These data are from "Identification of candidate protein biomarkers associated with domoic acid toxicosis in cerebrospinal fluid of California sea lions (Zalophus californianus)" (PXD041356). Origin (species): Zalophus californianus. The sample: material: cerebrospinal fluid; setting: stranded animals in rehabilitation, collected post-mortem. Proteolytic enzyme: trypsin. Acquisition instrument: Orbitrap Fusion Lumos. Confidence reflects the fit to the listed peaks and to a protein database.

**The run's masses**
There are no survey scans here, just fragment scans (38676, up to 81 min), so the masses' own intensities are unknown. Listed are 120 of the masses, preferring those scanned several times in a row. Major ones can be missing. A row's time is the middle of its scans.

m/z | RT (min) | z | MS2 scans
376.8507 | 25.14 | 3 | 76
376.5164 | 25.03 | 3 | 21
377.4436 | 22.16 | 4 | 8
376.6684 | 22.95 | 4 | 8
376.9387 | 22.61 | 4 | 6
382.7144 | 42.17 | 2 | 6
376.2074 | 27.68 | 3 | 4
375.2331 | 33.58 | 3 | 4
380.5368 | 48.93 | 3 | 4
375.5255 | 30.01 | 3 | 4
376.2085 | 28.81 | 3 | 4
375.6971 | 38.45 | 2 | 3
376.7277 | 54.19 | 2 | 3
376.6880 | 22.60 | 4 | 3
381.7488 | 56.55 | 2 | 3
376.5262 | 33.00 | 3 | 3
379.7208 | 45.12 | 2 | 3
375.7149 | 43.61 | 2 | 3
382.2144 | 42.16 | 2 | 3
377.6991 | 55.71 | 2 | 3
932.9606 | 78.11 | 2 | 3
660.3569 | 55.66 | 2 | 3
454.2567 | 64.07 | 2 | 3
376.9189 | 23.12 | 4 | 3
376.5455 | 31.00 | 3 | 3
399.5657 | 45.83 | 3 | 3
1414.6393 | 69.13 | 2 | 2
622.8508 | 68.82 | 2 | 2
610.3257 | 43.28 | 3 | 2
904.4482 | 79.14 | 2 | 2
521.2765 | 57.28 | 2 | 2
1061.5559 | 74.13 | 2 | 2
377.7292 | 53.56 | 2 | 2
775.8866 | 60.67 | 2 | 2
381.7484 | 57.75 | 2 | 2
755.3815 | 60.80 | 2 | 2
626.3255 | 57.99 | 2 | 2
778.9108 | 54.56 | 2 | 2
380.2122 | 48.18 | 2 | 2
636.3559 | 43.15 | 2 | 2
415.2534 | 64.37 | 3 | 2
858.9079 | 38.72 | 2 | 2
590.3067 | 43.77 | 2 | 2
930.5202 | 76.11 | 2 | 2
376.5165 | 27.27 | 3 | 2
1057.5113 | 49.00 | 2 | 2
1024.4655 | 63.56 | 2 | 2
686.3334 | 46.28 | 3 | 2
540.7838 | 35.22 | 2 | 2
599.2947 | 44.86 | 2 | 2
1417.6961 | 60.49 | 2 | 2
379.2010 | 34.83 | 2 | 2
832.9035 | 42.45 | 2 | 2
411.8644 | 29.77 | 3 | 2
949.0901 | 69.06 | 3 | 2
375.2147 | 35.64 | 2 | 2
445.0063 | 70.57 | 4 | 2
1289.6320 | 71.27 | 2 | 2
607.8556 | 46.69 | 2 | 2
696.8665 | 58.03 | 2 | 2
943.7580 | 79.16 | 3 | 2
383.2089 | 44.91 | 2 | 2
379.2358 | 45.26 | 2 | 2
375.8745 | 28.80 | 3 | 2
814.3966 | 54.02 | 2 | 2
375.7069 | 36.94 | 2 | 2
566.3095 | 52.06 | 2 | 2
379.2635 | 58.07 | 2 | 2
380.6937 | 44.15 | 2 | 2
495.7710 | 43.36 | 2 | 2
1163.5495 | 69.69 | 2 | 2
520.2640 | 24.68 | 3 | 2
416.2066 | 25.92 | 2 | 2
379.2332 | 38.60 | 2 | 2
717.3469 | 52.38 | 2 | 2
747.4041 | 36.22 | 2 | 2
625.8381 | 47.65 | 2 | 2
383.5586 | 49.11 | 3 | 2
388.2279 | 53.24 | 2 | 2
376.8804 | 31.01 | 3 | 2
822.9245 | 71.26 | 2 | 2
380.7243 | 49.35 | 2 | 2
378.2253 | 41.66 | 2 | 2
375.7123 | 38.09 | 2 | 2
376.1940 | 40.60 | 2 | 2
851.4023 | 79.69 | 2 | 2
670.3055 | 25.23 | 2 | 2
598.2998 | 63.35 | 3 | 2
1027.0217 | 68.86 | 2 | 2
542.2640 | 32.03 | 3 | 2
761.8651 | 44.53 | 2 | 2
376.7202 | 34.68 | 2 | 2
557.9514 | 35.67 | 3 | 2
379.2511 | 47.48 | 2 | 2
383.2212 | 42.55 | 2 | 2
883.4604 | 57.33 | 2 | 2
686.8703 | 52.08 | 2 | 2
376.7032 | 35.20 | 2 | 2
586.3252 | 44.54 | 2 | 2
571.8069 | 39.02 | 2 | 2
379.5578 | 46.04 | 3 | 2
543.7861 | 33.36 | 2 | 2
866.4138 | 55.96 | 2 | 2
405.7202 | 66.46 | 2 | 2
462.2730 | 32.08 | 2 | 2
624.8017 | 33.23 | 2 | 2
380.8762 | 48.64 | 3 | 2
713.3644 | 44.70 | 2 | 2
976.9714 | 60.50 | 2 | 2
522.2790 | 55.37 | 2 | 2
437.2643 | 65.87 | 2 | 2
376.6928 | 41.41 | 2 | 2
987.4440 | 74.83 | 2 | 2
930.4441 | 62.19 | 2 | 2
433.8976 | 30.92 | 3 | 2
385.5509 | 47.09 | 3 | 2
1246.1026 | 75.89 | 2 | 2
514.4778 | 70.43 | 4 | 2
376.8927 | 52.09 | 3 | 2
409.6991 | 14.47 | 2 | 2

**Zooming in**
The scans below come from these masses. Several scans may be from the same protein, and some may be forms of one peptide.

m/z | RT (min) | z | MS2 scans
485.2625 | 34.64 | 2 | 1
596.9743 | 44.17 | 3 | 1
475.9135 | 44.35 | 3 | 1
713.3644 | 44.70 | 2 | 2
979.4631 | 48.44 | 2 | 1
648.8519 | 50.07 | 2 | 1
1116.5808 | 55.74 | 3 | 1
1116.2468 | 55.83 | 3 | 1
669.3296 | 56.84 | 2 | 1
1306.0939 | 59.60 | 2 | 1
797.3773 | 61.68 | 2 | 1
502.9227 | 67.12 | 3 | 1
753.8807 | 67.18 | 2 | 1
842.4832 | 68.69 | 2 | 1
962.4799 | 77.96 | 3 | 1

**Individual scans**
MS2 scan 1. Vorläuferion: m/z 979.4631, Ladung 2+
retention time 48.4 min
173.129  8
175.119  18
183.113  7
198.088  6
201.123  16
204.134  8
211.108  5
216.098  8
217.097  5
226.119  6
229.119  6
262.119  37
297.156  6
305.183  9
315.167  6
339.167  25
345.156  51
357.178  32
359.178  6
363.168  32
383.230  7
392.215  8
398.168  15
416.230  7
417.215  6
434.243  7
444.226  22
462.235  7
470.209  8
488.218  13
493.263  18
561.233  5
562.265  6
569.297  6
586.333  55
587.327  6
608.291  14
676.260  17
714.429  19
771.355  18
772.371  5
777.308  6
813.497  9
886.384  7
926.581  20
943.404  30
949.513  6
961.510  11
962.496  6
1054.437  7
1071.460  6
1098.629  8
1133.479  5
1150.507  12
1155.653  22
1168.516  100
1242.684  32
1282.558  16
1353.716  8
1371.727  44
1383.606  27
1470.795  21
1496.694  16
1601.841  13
What it could be:
1. FNTVITNPQGDYDTSTGK - 0.99
Source protein: Complement C1q subcomponent subunit C (C1QC, A0A6P9FJZ0)
Explained peaks: 173.13 = internal TV-CO | 183.11 = internal TV-H2O | 198.09 = internal NT-H2O | 201.12 = internal TV | 204.13 = y2 | 216.10 = internal NT | 226.12 = internal PQ | 262.12 = b2 | 297.16 = internal NTV-H2O | 305.18 = y3 | 315.17 = internal NTV | 345.16 = b3-H2O | 363.17 = b3 | 392.22 = y4 | 398.17 = internal PQGD | 434.24 = a4 | 444.23 = b4-H2O | 462.24 = b4 | 493.26 = y5 | 561.23 = internal PQGDY | 608.29 = y6 | 676.26 = internal PQGDYD | 771.36 = y7 | 886.38 = y8 | 943.40 = y9 | 1054.44 = y10-NH3 | 1071.46 = y10 | 1150.51 = y11-H2O | 1168.52 = y11 | 1282.56 = y12 | 1383.61 = y13 | 1496.69 = y14

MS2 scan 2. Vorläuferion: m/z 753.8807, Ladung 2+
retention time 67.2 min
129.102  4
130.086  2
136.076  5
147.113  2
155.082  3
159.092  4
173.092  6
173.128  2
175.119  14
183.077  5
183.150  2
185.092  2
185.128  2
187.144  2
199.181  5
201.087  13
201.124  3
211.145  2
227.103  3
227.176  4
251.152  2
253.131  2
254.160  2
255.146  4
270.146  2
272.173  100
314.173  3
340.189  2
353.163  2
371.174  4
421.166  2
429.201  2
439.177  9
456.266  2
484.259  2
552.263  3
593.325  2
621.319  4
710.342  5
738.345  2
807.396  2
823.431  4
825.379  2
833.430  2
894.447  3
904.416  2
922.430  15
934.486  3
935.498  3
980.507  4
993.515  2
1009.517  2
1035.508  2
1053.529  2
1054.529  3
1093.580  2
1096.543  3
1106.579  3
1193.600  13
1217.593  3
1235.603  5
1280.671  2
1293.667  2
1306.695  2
What it could be:
1. EALPSWLHWDPR - 0.99
Source protein: Dystroglycan 1 (DAG1, A0A6J2CE29)
Explained peaks: 159.09 = W immonium | 173.09 = a2 | 175.12 = y1 | 183.08 = b2-H2O | 183.15 = internal LP-CO | 185.09 = internal PS | 185.13 = internal AL | 201.09 = b2 | 211.15 = internal LP | 251.15 = internal LH | 255.15 = y2-NH3 | 272.17 = y2 | 314.17 = b3 | 353.16 = internal PSW-H2O | 371.17 = internal PSW | 439.18 = internal HWD | 484.26 = internal LPSW | 552.26 = internal LHWD | 621.32 = internal PSWLH | 710.34 = y5 | 807.40 = internal PSWLHW | 823.43 = y6 | 934.49 = b8 | 1009.52 = y7 | 1096.54 = y8 | 1193.60 = y9 | 1217.59 = b10-H2O | 1235.60 = b10 | 1306.70 = y10

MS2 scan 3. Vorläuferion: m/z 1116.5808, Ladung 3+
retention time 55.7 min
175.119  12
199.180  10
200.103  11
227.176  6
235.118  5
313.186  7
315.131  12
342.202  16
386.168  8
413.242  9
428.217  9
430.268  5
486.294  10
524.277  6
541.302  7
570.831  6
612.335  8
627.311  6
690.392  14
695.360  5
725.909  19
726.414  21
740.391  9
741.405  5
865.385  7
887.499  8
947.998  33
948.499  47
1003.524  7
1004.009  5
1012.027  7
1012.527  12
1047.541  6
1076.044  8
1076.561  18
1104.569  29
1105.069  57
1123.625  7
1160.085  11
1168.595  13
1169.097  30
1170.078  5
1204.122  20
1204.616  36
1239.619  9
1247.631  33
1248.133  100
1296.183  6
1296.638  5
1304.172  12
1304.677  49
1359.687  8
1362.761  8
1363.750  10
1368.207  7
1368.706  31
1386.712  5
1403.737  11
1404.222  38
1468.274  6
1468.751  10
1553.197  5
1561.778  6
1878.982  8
What it could be:
1. LLDAQAQLSAQGGAQPSMEAPAAPRPTATQLTR as its M+1 isotope - 0.95
Source protein: Mitochondrial glutamate carrier 1 (SLC25A22, A0A6J2C5A2)
Explained peaks: 175.12 = y1 | 199.18 = a2 | 227.18 = b2 | 313.19 = internal AQL | 315.13 = internal DAQ | 342.20 = b3 | 386.17 = internal DAQA | 413.24 = b4 | 428.22 = internal LDAQ | 524.28 = b5-NH3 | 541.30 = b5 | 570.83 = y10^2+ | 612.34 = b6 | 690.39 = y13^2+ | 725.91 = y14^2+ | 726.41 = y14^2+ iso1 | 740.39 = b7 | 887.50 = y8 | 948.00 = y18^2+ | 948.50 = y18^2+ iso1 | 1003.52 = y19-NH3^2+ | 1012.03 = y19^2+ | 1012.53 = y19^2+ iso1 | 1047.54 = y20^2+ | 1076.04 = y21^2+ | 1104.57 = y22^2+ | 1105.07 = y22^2+ iso1 | 1123.63 = y10-NH3 | 1160.09 = y23-NH3^2+ | 1168.60 = y23^2+ | 1169.10 = y23^2+ iso1 | 1204.12 = y24^2+ | 1204.62 = y24^2+ iso1 | 1247.63 = y25^2+ | 1248.13 = y25^2+ iso1 | 1304.17 = y26^2+ | 1304.68 = y26^2+ iso1 | 1359.69 = y27-NH3^2+ | 1362.76 = y13-NH3 | 1368.21 = y27^2+ | 1368.71 = y27^2+ iso1 | 1403.74 = y28^2+

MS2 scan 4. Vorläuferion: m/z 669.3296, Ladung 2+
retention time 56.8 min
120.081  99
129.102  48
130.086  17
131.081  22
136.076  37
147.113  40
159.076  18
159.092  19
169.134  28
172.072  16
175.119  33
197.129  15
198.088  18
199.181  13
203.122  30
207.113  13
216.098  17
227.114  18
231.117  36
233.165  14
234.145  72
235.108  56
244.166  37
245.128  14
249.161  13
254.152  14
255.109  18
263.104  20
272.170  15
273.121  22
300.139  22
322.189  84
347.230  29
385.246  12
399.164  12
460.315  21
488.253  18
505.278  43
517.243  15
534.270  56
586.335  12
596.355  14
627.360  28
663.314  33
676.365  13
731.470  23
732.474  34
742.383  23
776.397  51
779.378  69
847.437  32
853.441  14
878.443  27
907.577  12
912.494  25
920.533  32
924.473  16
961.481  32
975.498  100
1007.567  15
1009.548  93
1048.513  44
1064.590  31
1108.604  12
What it could be:
1. AAFSNALEPDFR - 0.99
Source protein: Dystroglycan 1 (DAG1, A0A6J2CE29)
Explained peaks: 120.08 = F immonium | 175.12 = y1 | 255.11 = internal SNA-H2O | 273.12 = internal SNA | 322.19 = y2 | 517.24 = y4-NH3 | 534.27 = y4 | 663.31 = y5 | 776.40 = y6 | 847.44 = y7 | 961.48 = y8 | 1048.51 = y9

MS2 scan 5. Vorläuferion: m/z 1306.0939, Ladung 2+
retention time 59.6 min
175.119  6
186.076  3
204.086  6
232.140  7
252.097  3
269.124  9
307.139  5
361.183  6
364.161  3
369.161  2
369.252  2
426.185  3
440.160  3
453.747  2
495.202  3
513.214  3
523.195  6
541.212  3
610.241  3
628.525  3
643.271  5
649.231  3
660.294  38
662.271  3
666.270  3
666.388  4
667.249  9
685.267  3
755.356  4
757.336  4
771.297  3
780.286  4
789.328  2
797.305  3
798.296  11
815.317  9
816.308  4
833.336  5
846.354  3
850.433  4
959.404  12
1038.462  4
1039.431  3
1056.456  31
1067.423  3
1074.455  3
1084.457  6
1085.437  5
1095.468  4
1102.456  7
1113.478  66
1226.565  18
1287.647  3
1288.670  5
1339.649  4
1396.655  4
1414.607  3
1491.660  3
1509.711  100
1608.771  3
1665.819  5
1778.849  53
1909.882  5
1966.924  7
What it could be:
1. NGPMGTSGMP(+15.99)GVP(+15.99)GLIGPP(+15.99)GEP(+15.99)GEEGR - 0.75
Source protein: Complement C1q subcomponent subunit C (C1QC, A0A6P9FJZ0), if the peptide is right
Explained peaks: 175.12 = y1 | 232.14 = y2 | 252.10 = b3-NH3 | 269.12 = b3 | 361.18 = y3 | 440.16 = b5-NH3 | 541.21 = b6-NH3 | 643.27 = y6-NH3 | 660.29 = y6 | 685.27 = b8-NH3 | 755.36 = y15^2+ | 789.33 = y7 | 815.32 = b9-H2O | 816.31 = b9-NH3 | 833.34 = b9 | 846.35 = y8 | 959.40 = y9 | 1038.46 = y10-H2O | 1039.43 = y10-NH3 | 1056.46 = y10 | 1084.46 = b12-H2O | 1085.44 = b12-NH3 | 1095.47 = y11-H2O | 1102.46 = b12 | 1113.48 = y11 | 1226.57 = y12 | 1339.65 = y13 | 1396.66 = y14 | 1509.71 = y15 | 1608.77 = y16 | 1665.82 = y17 | 1778.85 = y18 | 1909.88 = y19 | 1966.92 = y20

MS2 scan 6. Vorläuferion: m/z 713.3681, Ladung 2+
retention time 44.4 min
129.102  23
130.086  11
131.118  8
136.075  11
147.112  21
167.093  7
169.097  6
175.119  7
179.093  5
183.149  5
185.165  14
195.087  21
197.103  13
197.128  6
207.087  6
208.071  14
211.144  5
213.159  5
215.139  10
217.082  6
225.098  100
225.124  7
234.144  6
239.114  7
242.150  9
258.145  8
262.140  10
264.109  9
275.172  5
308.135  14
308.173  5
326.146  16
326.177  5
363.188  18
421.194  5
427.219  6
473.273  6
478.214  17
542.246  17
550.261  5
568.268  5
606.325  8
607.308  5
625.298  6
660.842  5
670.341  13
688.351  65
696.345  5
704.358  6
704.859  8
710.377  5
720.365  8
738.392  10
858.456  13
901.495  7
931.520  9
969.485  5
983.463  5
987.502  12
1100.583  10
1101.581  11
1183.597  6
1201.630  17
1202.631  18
What it could be:
1. SHTLEGLPLDTDK - 0.99
Source protein: Dystroglycan 1 (DAG1, A0A6J2CE29)
Explained peaks: 129.10 = y1-H2O | 130.09 = y1-NH3 | 147.11 = y1 | 183.15 = internal LP-CO | 197.10 = a2 | 197.13 = internal TL-H2O | 207.09 = b2-H2O | 211.14 = internal LP | 215.14 = internal TL | 217.08 = internal DT | 225.10 = b2 | 239.11 = internal HT | 262.14 = y2 | 308.14 = b3-H2O | 326.15 = b3 | 363.19 = y3 | 427.22 = internal PLDT | 478.21 = y4 | 542.25 = internal PLDTD | 550.26 = b5-H2O | 568.27 = b5 | 625.30 = b6 | 660.84 = y12-H2O^2+ | 670.34 = y6-H2O | 688.35 = y6 | 704.36 = precursor-H2O^2+ | 704.86 = precursor-H2O^2+ iso1 | 720.37 = b7-H2O | 858.46 = y8 | 969.49 = y9-H2O | 987.50 = y9 | 1100.58 = y10 | 1101.58 = y10 iso1 | 1201.63 = y11 | 1202.63 = y11 iso1

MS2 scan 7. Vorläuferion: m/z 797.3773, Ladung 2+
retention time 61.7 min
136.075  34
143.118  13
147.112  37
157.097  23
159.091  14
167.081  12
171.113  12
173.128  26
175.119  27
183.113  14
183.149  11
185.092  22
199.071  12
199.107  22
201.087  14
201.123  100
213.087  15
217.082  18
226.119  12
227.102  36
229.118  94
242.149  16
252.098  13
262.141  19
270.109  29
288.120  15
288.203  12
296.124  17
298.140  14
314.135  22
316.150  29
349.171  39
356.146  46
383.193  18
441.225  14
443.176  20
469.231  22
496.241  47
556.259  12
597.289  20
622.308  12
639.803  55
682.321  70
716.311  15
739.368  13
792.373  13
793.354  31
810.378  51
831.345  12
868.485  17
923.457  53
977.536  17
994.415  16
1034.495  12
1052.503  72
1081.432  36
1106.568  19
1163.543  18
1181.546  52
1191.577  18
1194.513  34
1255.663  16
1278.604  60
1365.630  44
What it could be:
1. VESPEEIQWFSDK - 0.99
Source protein: Citramalyl-CoA lyase, mitochondrial (CLYBL, A0A6J2CTC8)
Explained peaks: 147.11 = y1 | 157.10 = internal SP-CO | 159.09 = W immonium | 167.08 = internal SP-H2O | 185.09 = internal SP | 199.07 = internal ES-H2O | 199.11 = internal PE-CO | 201.12 = a2 | 217.08 = internal ES | 227.10 = internal PE | 229.12 = b2 | 242.15 = internal IQ | 262.14 = y2 | 296.12 = internal ESP-H2O | 298.14 = b3-H2O | 314.14 = internal ESP | 316.15 = b3 | 349.17 = y3 | 356.15 = internal PEE | 443.18 = internal ESPE | 469.23 = internal PEEI | 496.24 = y4 | 597.29 = internal PEEIQ | 639.80 = y10^2+ | 682.32 = y5 | 792.37 = y6-H2O | 793.35 = y6-NH3 | 810.38 = y6 | 923.46 = y7 | 1034.50 = y8-H2O | 1052.50 = y8 | 1163.54 = y9-H2O | 1181.55 = y9 | 1278.60 = y10 | 1365.63 = y11

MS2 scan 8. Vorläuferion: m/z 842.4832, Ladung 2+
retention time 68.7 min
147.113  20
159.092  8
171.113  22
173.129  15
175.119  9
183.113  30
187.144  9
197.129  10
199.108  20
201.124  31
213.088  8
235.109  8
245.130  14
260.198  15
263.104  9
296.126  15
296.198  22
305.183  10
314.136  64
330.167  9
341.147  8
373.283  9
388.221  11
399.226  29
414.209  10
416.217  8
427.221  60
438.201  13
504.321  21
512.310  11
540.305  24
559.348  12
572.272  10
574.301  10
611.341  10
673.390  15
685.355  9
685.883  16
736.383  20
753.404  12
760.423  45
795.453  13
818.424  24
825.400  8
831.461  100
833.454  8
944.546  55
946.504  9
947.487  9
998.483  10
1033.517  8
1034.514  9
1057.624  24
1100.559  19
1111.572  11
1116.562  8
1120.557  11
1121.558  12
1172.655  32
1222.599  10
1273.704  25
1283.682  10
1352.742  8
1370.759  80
What it could be:
1. VTIPTDLIASNGELIK - 0.99
Source protein: Dystroglycan 1 (DAG1, A0A6J2CE29)
Explained peaks: 147.11 = y1 | 171.11 = internal PT-CO | 173.13 = a2 | 183.11 = b2-H2O | 199.11 = internal PT | 201.12 = b2 | 260.20 = y2 | 296.13 = internal PTD-H2O | 296.20 = b3-H2O | 314.14 = internal PTD | 330.17 = internal TDL | 373.28 = y3 | 427.22 = internal IPTD | 512.31 = b5 | 540.31 = internal PTDLI | 559.35 = y5 | 611.34 = internal PTDLIA | 673.39 = y6 | 685.88 = y13^2+ | 760.42 = y7 | 831.46 = y8 | 944.55 = y9 | 1057.62 = y10 | 1172.66 = y11 | 1273.70 = y12 | 1352.74 = y13-H2O | 1370.76 = y13
Probably mixed in: QLLHNFPPDQLTSSGAPFWSGPK (3+, m/z 842.09): 388.22 = y4 | 574.30 = y5 | 753.40 = b6 | 818.42 = y7 | 1033.52 = y10

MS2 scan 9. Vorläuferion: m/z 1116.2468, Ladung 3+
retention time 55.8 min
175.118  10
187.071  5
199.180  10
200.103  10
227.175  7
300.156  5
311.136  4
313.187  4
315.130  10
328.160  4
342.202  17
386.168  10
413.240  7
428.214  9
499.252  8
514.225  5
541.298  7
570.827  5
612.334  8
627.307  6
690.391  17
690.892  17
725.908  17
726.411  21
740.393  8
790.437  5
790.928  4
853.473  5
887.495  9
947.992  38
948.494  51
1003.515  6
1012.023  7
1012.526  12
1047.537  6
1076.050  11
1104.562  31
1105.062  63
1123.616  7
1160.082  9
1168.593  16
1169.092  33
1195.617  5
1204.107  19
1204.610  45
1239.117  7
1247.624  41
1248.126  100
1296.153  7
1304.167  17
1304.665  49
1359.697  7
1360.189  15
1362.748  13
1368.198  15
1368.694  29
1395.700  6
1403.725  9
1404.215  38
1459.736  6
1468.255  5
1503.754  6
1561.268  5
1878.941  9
What it could be:
1. LLDAQAQLSAQGGAQPSMEAPAAPRPTATQLTR - 0.99
Source protein: Mitochondrial glutamate carrier 1 (SLC25A22, A0A6J2C5A2)
Explained peaks: 175.12 = y1 | 199.18 = a2 | 227.18 = b2 | 300.16 = internal LDA | 313.19 = internal AQL | 315.13 = internal DAQ | 328.16 = internal QAQ | 342.20 = b3 | 386.17 = internal DAQA | 413.24 = b4 | 428.21 = internal LDAQ | 499.25 = internal PTATQ | 541.30 = b5 | 570.83 = y10^2+ | 612.33 = b6 | 690.39 = y13^2+ | 690.89 = y13^2+ iso1 | 725.91 = y14^2+ | 726.41 = y14^2+ iso1 | 740.39 = b7 | 790.44 = y7 | 853.47 = b8 | 887.50 = y8 | 947.99 = y18^2+ | 948.49 = y18^2+ iso1 | 1003.52 = y19-NH3^2+ | 1012.02 = y19^2+ | 1012.53 = y19^2+ iso1 | 1047.54 = y20^2+ | 1076.05 = y21^2+ | 1104.56 = y22^2+ | 1105.06 = y22^2+ iso1 | 1123.62 = y10-NH3 | 1160.08 = y23-NH3^2+ | 1168.59 = y23^2+ | 1169.09 = y23^2+ iso1 | 1204.11 = y24^2+ | 1204.61 = y24^2+ iso1 | 1239.12 = y25-NH3^2+ | 1247.62 = y25^2+ | 1248.13 = y25^2+ iso1 | 1304.17 = y26^2+ | 1304.67 = y26^2+ iso1 | 1362.75 = y13-NH3 | 1368.20 = y27^2+ | 1368.69 = y27^2+ iso1 | 1403.73 = y28^2+

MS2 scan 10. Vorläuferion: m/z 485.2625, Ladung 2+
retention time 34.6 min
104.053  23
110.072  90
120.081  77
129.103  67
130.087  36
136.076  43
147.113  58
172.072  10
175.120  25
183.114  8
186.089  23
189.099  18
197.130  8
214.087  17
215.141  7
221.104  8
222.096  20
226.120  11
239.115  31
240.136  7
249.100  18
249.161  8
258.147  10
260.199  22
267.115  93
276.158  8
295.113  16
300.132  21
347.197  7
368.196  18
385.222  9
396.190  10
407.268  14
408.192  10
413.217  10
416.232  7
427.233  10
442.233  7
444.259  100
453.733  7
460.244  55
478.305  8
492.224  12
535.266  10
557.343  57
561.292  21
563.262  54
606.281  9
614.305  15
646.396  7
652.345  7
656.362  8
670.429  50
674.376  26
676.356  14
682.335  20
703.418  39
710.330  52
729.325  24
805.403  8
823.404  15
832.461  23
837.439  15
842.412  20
What it could be:
1. HEGPAAFLK - 0.99
Source protein: Mitochondrial glutamate carrier 1 (SLC25A22, A0A6J2C5A2)
Explained peaks: 110.07 = H immonium | 120.08 = F immonium | 129.10 = y1-H2O | 130.09 = y1-NH3 | 147.11 = y1 | 226.12 = internal GPA | 239.12 = a2 | 240.14 = internal PAA | 249.10 = b2-H2O | 260.20 = y2 | 407.27 = y3 | 478.31 = y4 | 492.22 = b5 | 535.27 = a6 | 563.26 = b6 | 646.40 = y6 | 682.34 = a7 | 703.42 = y7 | 710.33 = b7 | 805.40 = b8-H2O | 832.46 = y8
Probably mixed in: GGGQIIPTAR (2+, m/z 485.28): 172.07 = b3 | 175.12 = y1 | 300.13 = b4 | 413.22 = b5 | 444.26 = y4 | 557.34 = y5 | 670.43 = y6

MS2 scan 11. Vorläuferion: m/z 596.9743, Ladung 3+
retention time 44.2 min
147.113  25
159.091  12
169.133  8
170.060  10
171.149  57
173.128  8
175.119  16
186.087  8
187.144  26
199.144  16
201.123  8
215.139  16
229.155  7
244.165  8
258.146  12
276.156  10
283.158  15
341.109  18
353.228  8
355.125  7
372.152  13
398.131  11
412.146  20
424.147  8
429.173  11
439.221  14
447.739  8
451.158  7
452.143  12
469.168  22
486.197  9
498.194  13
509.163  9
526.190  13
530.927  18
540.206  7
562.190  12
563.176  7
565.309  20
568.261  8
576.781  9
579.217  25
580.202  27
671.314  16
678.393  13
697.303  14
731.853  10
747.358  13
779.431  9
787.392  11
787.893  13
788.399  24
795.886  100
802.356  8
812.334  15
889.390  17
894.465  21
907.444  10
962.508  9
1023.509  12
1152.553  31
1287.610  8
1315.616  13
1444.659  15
What it could be:
1. VVPVRPDLTDEEYEK - 0.99
Source protein: folate gamma-glutamyl hydrolase (GGH, A0A6J2B623)
Explained peaks: 147.11 = y1 | 171.15 = a2 | 199.14 = b2 | 258.15 = y2-H2O | 276.16 = y2 | 353.23 = internal PVR | 439.22 = y3 | 530.93 = y13^3+ | 565.31 = internal PVRPD | 568.26 = y4 | 678.39 = internal PVRPDL | 697.30 = y5 | 747.36 = y12^2+ | 795.89 = y13^2+ | 812.33 = y6

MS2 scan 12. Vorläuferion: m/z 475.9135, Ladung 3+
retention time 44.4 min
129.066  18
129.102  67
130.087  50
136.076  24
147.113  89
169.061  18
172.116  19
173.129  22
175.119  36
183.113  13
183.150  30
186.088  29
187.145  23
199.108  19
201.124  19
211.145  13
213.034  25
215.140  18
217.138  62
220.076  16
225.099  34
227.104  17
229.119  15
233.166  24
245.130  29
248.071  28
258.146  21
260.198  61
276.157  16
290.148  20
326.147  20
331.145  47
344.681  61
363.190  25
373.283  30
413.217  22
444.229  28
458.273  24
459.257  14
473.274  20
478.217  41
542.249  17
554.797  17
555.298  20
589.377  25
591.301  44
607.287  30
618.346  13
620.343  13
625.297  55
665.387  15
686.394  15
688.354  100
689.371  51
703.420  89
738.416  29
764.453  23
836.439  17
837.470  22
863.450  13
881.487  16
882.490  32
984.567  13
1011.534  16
Same neutral mass as scan 6, at another charge and at about the same time. The peaks in common include scan 6's b2, b3, b6, y1, y3, y4 and y6.
What it could be:
1. SHTLEGLPLDTDK - 0.99
Source protein: Dystroglycan 1 (DAG1, A0A6J2CE29)
Explained peaks: 129.10 = y1-H2O | 130.09 = y1-NH3 | 147.11 = y1 | 225.10 = b2 | 326.15 = b3 | 344.68 = y6^2+ | 363.19 = y3 | 478.22 = y4 | 542.25 = internal PLDTD | 591.30 = y5 | 607.29 = b6-H2O | 625.30 = b6 | 688.35 = y6

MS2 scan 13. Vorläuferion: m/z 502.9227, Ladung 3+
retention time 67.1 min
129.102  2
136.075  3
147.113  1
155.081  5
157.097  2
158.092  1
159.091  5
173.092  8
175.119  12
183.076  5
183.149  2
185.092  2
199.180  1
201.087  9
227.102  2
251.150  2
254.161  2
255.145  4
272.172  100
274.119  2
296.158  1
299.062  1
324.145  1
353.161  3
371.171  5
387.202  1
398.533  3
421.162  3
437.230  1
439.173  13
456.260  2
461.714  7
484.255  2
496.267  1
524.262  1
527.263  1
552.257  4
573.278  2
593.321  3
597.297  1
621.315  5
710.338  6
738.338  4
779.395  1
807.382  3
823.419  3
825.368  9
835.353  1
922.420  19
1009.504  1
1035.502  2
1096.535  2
The same neutral mass as scan 2, at another charge and at about the same time. The peaks in common include scan 2's b2, y1, y2, y5, y6, y7 and y8.
What it could be:
1. EALPSWLHWDPR - 0.99
Source protein: Dystroglycan 1 (DAG1, A0A6J2CE29)
Explained peaks: 157.10 = internal PS-CO | 158.09 = y1-NH3 | 159.09 = W immonium | 173.09 = a2 | 175.12 = y1 | 183.08 = b2-H2O | 185.09 = internal PS | 201.09 = b2 | 251.15 = internal LH | 254.16 = y2-H2O | 255.15 = y2-NH3 | 272.17 = y2 | 274.12 = internal SW | 296.16 = b3-H2O | 324.15 = internal HW | 353.16 = internal PSW-H2O | 371.17 = internal PSW | 387.20 = y3 | 398.53 = y9^3+ | 437.23 = internal WLH | 439.17 = internal HWD | 484.26 = internal LPSW | 524.26 = internal SWLH | 552.26 = internal LHWD | 573.28 = y4 | 597.30 = y9^2+ | 621.32 = internal PSWLH | 710.34 = y5 | 823.42 = y6 | 1009.50 = y7 | 1096.54 = y8

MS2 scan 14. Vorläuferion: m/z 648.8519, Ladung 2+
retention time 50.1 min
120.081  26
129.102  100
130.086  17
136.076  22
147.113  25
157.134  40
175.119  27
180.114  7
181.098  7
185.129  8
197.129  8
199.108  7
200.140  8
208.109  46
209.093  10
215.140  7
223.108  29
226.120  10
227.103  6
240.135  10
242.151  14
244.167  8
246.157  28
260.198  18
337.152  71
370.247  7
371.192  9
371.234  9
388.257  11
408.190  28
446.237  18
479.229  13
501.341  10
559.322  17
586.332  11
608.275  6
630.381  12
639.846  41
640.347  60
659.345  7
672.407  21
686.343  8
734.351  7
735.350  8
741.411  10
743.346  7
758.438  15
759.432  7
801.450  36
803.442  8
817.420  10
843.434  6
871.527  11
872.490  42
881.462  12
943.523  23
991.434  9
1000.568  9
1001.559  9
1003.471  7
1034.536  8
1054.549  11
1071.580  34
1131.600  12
What it could be:
1. QPQAAELLAEAR - 0.99
Source protein: Galactokinase (GALK1, A0A6J2AVQ8)
Explained peaks: 175.12 = y1 | 208.11 = b2-H2O | 209.09 = b2-NH3 | 226.12 = b2 | 246.16 = y2 | 337.15 = b3-NH3 | 408.19 = b4-NH3 | 446.24 = y4 | 479.23 = b5-NH3 | 559.32 = y5 | 608.28 = b6-NH3 | 639.85 = precursor-H2O^2+ | 640.35 = precursor-H2O^2+ iso1 | 672.41 = y6 | 801.45 = y7 | 872.49 = y8 | 943.52 = y9 | 1054.55 = y10-NH3 | 1071.58 = y10
Probably mixed in: ALKDEEKMELQEIQLK (3+, m/z 649.02): 147.11 = y1 | 185.13 = b2 | 260.20 = y2 | 388.26 = y3 | 501.34 = y4 | 630.38 = y5 | 686.34 = b6 | 758.44 = y6 | 871.53 = y7 | 1000.57 = y8

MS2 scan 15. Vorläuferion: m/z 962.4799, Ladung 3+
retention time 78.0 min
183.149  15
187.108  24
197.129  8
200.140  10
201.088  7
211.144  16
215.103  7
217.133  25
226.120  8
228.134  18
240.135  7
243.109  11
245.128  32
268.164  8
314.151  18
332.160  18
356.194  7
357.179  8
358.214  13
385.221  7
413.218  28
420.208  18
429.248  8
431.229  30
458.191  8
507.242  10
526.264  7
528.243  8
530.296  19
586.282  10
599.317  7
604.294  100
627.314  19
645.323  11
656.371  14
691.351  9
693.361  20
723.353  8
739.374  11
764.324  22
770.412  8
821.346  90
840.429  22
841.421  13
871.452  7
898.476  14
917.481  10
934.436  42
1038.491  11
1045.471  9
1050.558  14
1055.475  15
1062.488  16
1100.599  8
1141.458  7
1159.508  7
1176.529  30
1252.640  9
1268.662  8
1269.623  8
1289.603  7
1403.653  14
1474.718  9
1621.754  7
What it could be:
1. DVPFSVVYFPLFANLNQLGC(+57.02)PSSGEK - 0.99
Source protein: Mitochondrial glutamate carrier 1 (SLC25A22, A0A6J2C5A2)
Explained peaks: 183.15 = internal PL-CO | 187.11 = a2 | 197.13 = internal VP | 200.14 = internal NL-CO | 211.14 = internal PL | 215.10 = b2 | 217.13 = internal PF-CO | 228.13 = internal NL | 243.11 = internal NQ | 245.13 = internal PF | 314.15 = internal PFS-H2O | 332.16 = internal PFS | 356.19 = internal LNQ | 358.21 = internal FPL | 420.21 = y4 | 429.25 = internal PLFA | 431.23 = internal VPFS | 458.19 = internal PSSGE | 507.24 = y5 | 528.24 = b5-H2O | 530.30 = internal PFSVV | 586.28 = y6-H2O | 604.29 = y6 | 627.31 = b6-H2O | 645.32 = b6 | 693.36 = internal PFSVVY | 764.32 = y7 | 821.35 = y8 | 934.44 = y9 | 1045.47 = y10-NH3 | 1062.49 = y10 | 1159.51 = y11-NH3 | 1176.53 = y11 | 1289.60 = y12 | 1403.65 = y13 | 1621.75 = y15

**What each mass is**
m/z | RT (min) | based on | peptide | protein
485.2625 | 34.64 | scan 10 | HEGPAAFLK | SLC25A22
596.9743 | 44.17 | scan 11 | VVPVRPDLTDEEYEK | GGH
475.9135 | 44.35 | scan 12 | SHTLEGLPLDTDK | DAG1
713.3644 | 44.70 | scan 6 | SHTLEGLPLDTDK | DAG1
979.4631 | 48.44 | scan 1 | FNTVITNPQGDYDTSTGK | C1QC
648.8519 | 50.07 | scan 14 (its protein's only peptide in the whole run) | QPQAAELLAEAR | GALK1 (rests on one peptide)
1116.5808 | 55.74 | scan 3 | LLDAQAQLSAQGGAQPSMEAPAAPRPTATQLTR as its M+1 isotope | SLC25A22
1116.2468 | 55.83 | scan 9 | LLDAQAQLSAQGGAQPSMEAPAAPRPTATQLTR | SLC25A22
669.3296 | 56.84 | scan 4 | AAFSNALEPDFR | DAG1
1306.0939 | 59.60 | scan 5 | NGPMGTSGMP(+15.99)GVP(+15.99)GLIGPP(+15.99)GEP(+15.99)GEEGR (uncertain) | C1QC, if the peptide is right
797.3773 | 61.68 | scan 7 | VESPEEIQWFSDK | CLYBL
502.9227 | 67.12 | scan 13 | EALPSWLHWDPR | DAG1
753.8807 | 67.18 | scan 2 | EALPSWLHWDPR | DAG1
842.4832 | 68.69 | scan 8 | VTIPTDLIASNGELIK | DAG1
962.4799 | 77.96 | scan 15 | DVPFSVVYFPLFANLNQLGC(+57.02)PSSGEK | SLC25A22

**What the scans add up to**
- Scans 2, 4, 6, 8, 12 and 13: 4 peptides of Dystroglycan 1 (DAG1, A0A6J2CE29). These scans cover residues 77-92, 99-123 and 687-698 of its 892 residues.
- Scans 3, 9, 10 and 15: 3 peptides of Mitochondrial glutamate carrier 1 (SLC25A22, A0A6J2C5A2). These scans cover residues 143-175, 197-222 and 278-286 of its 323 residues.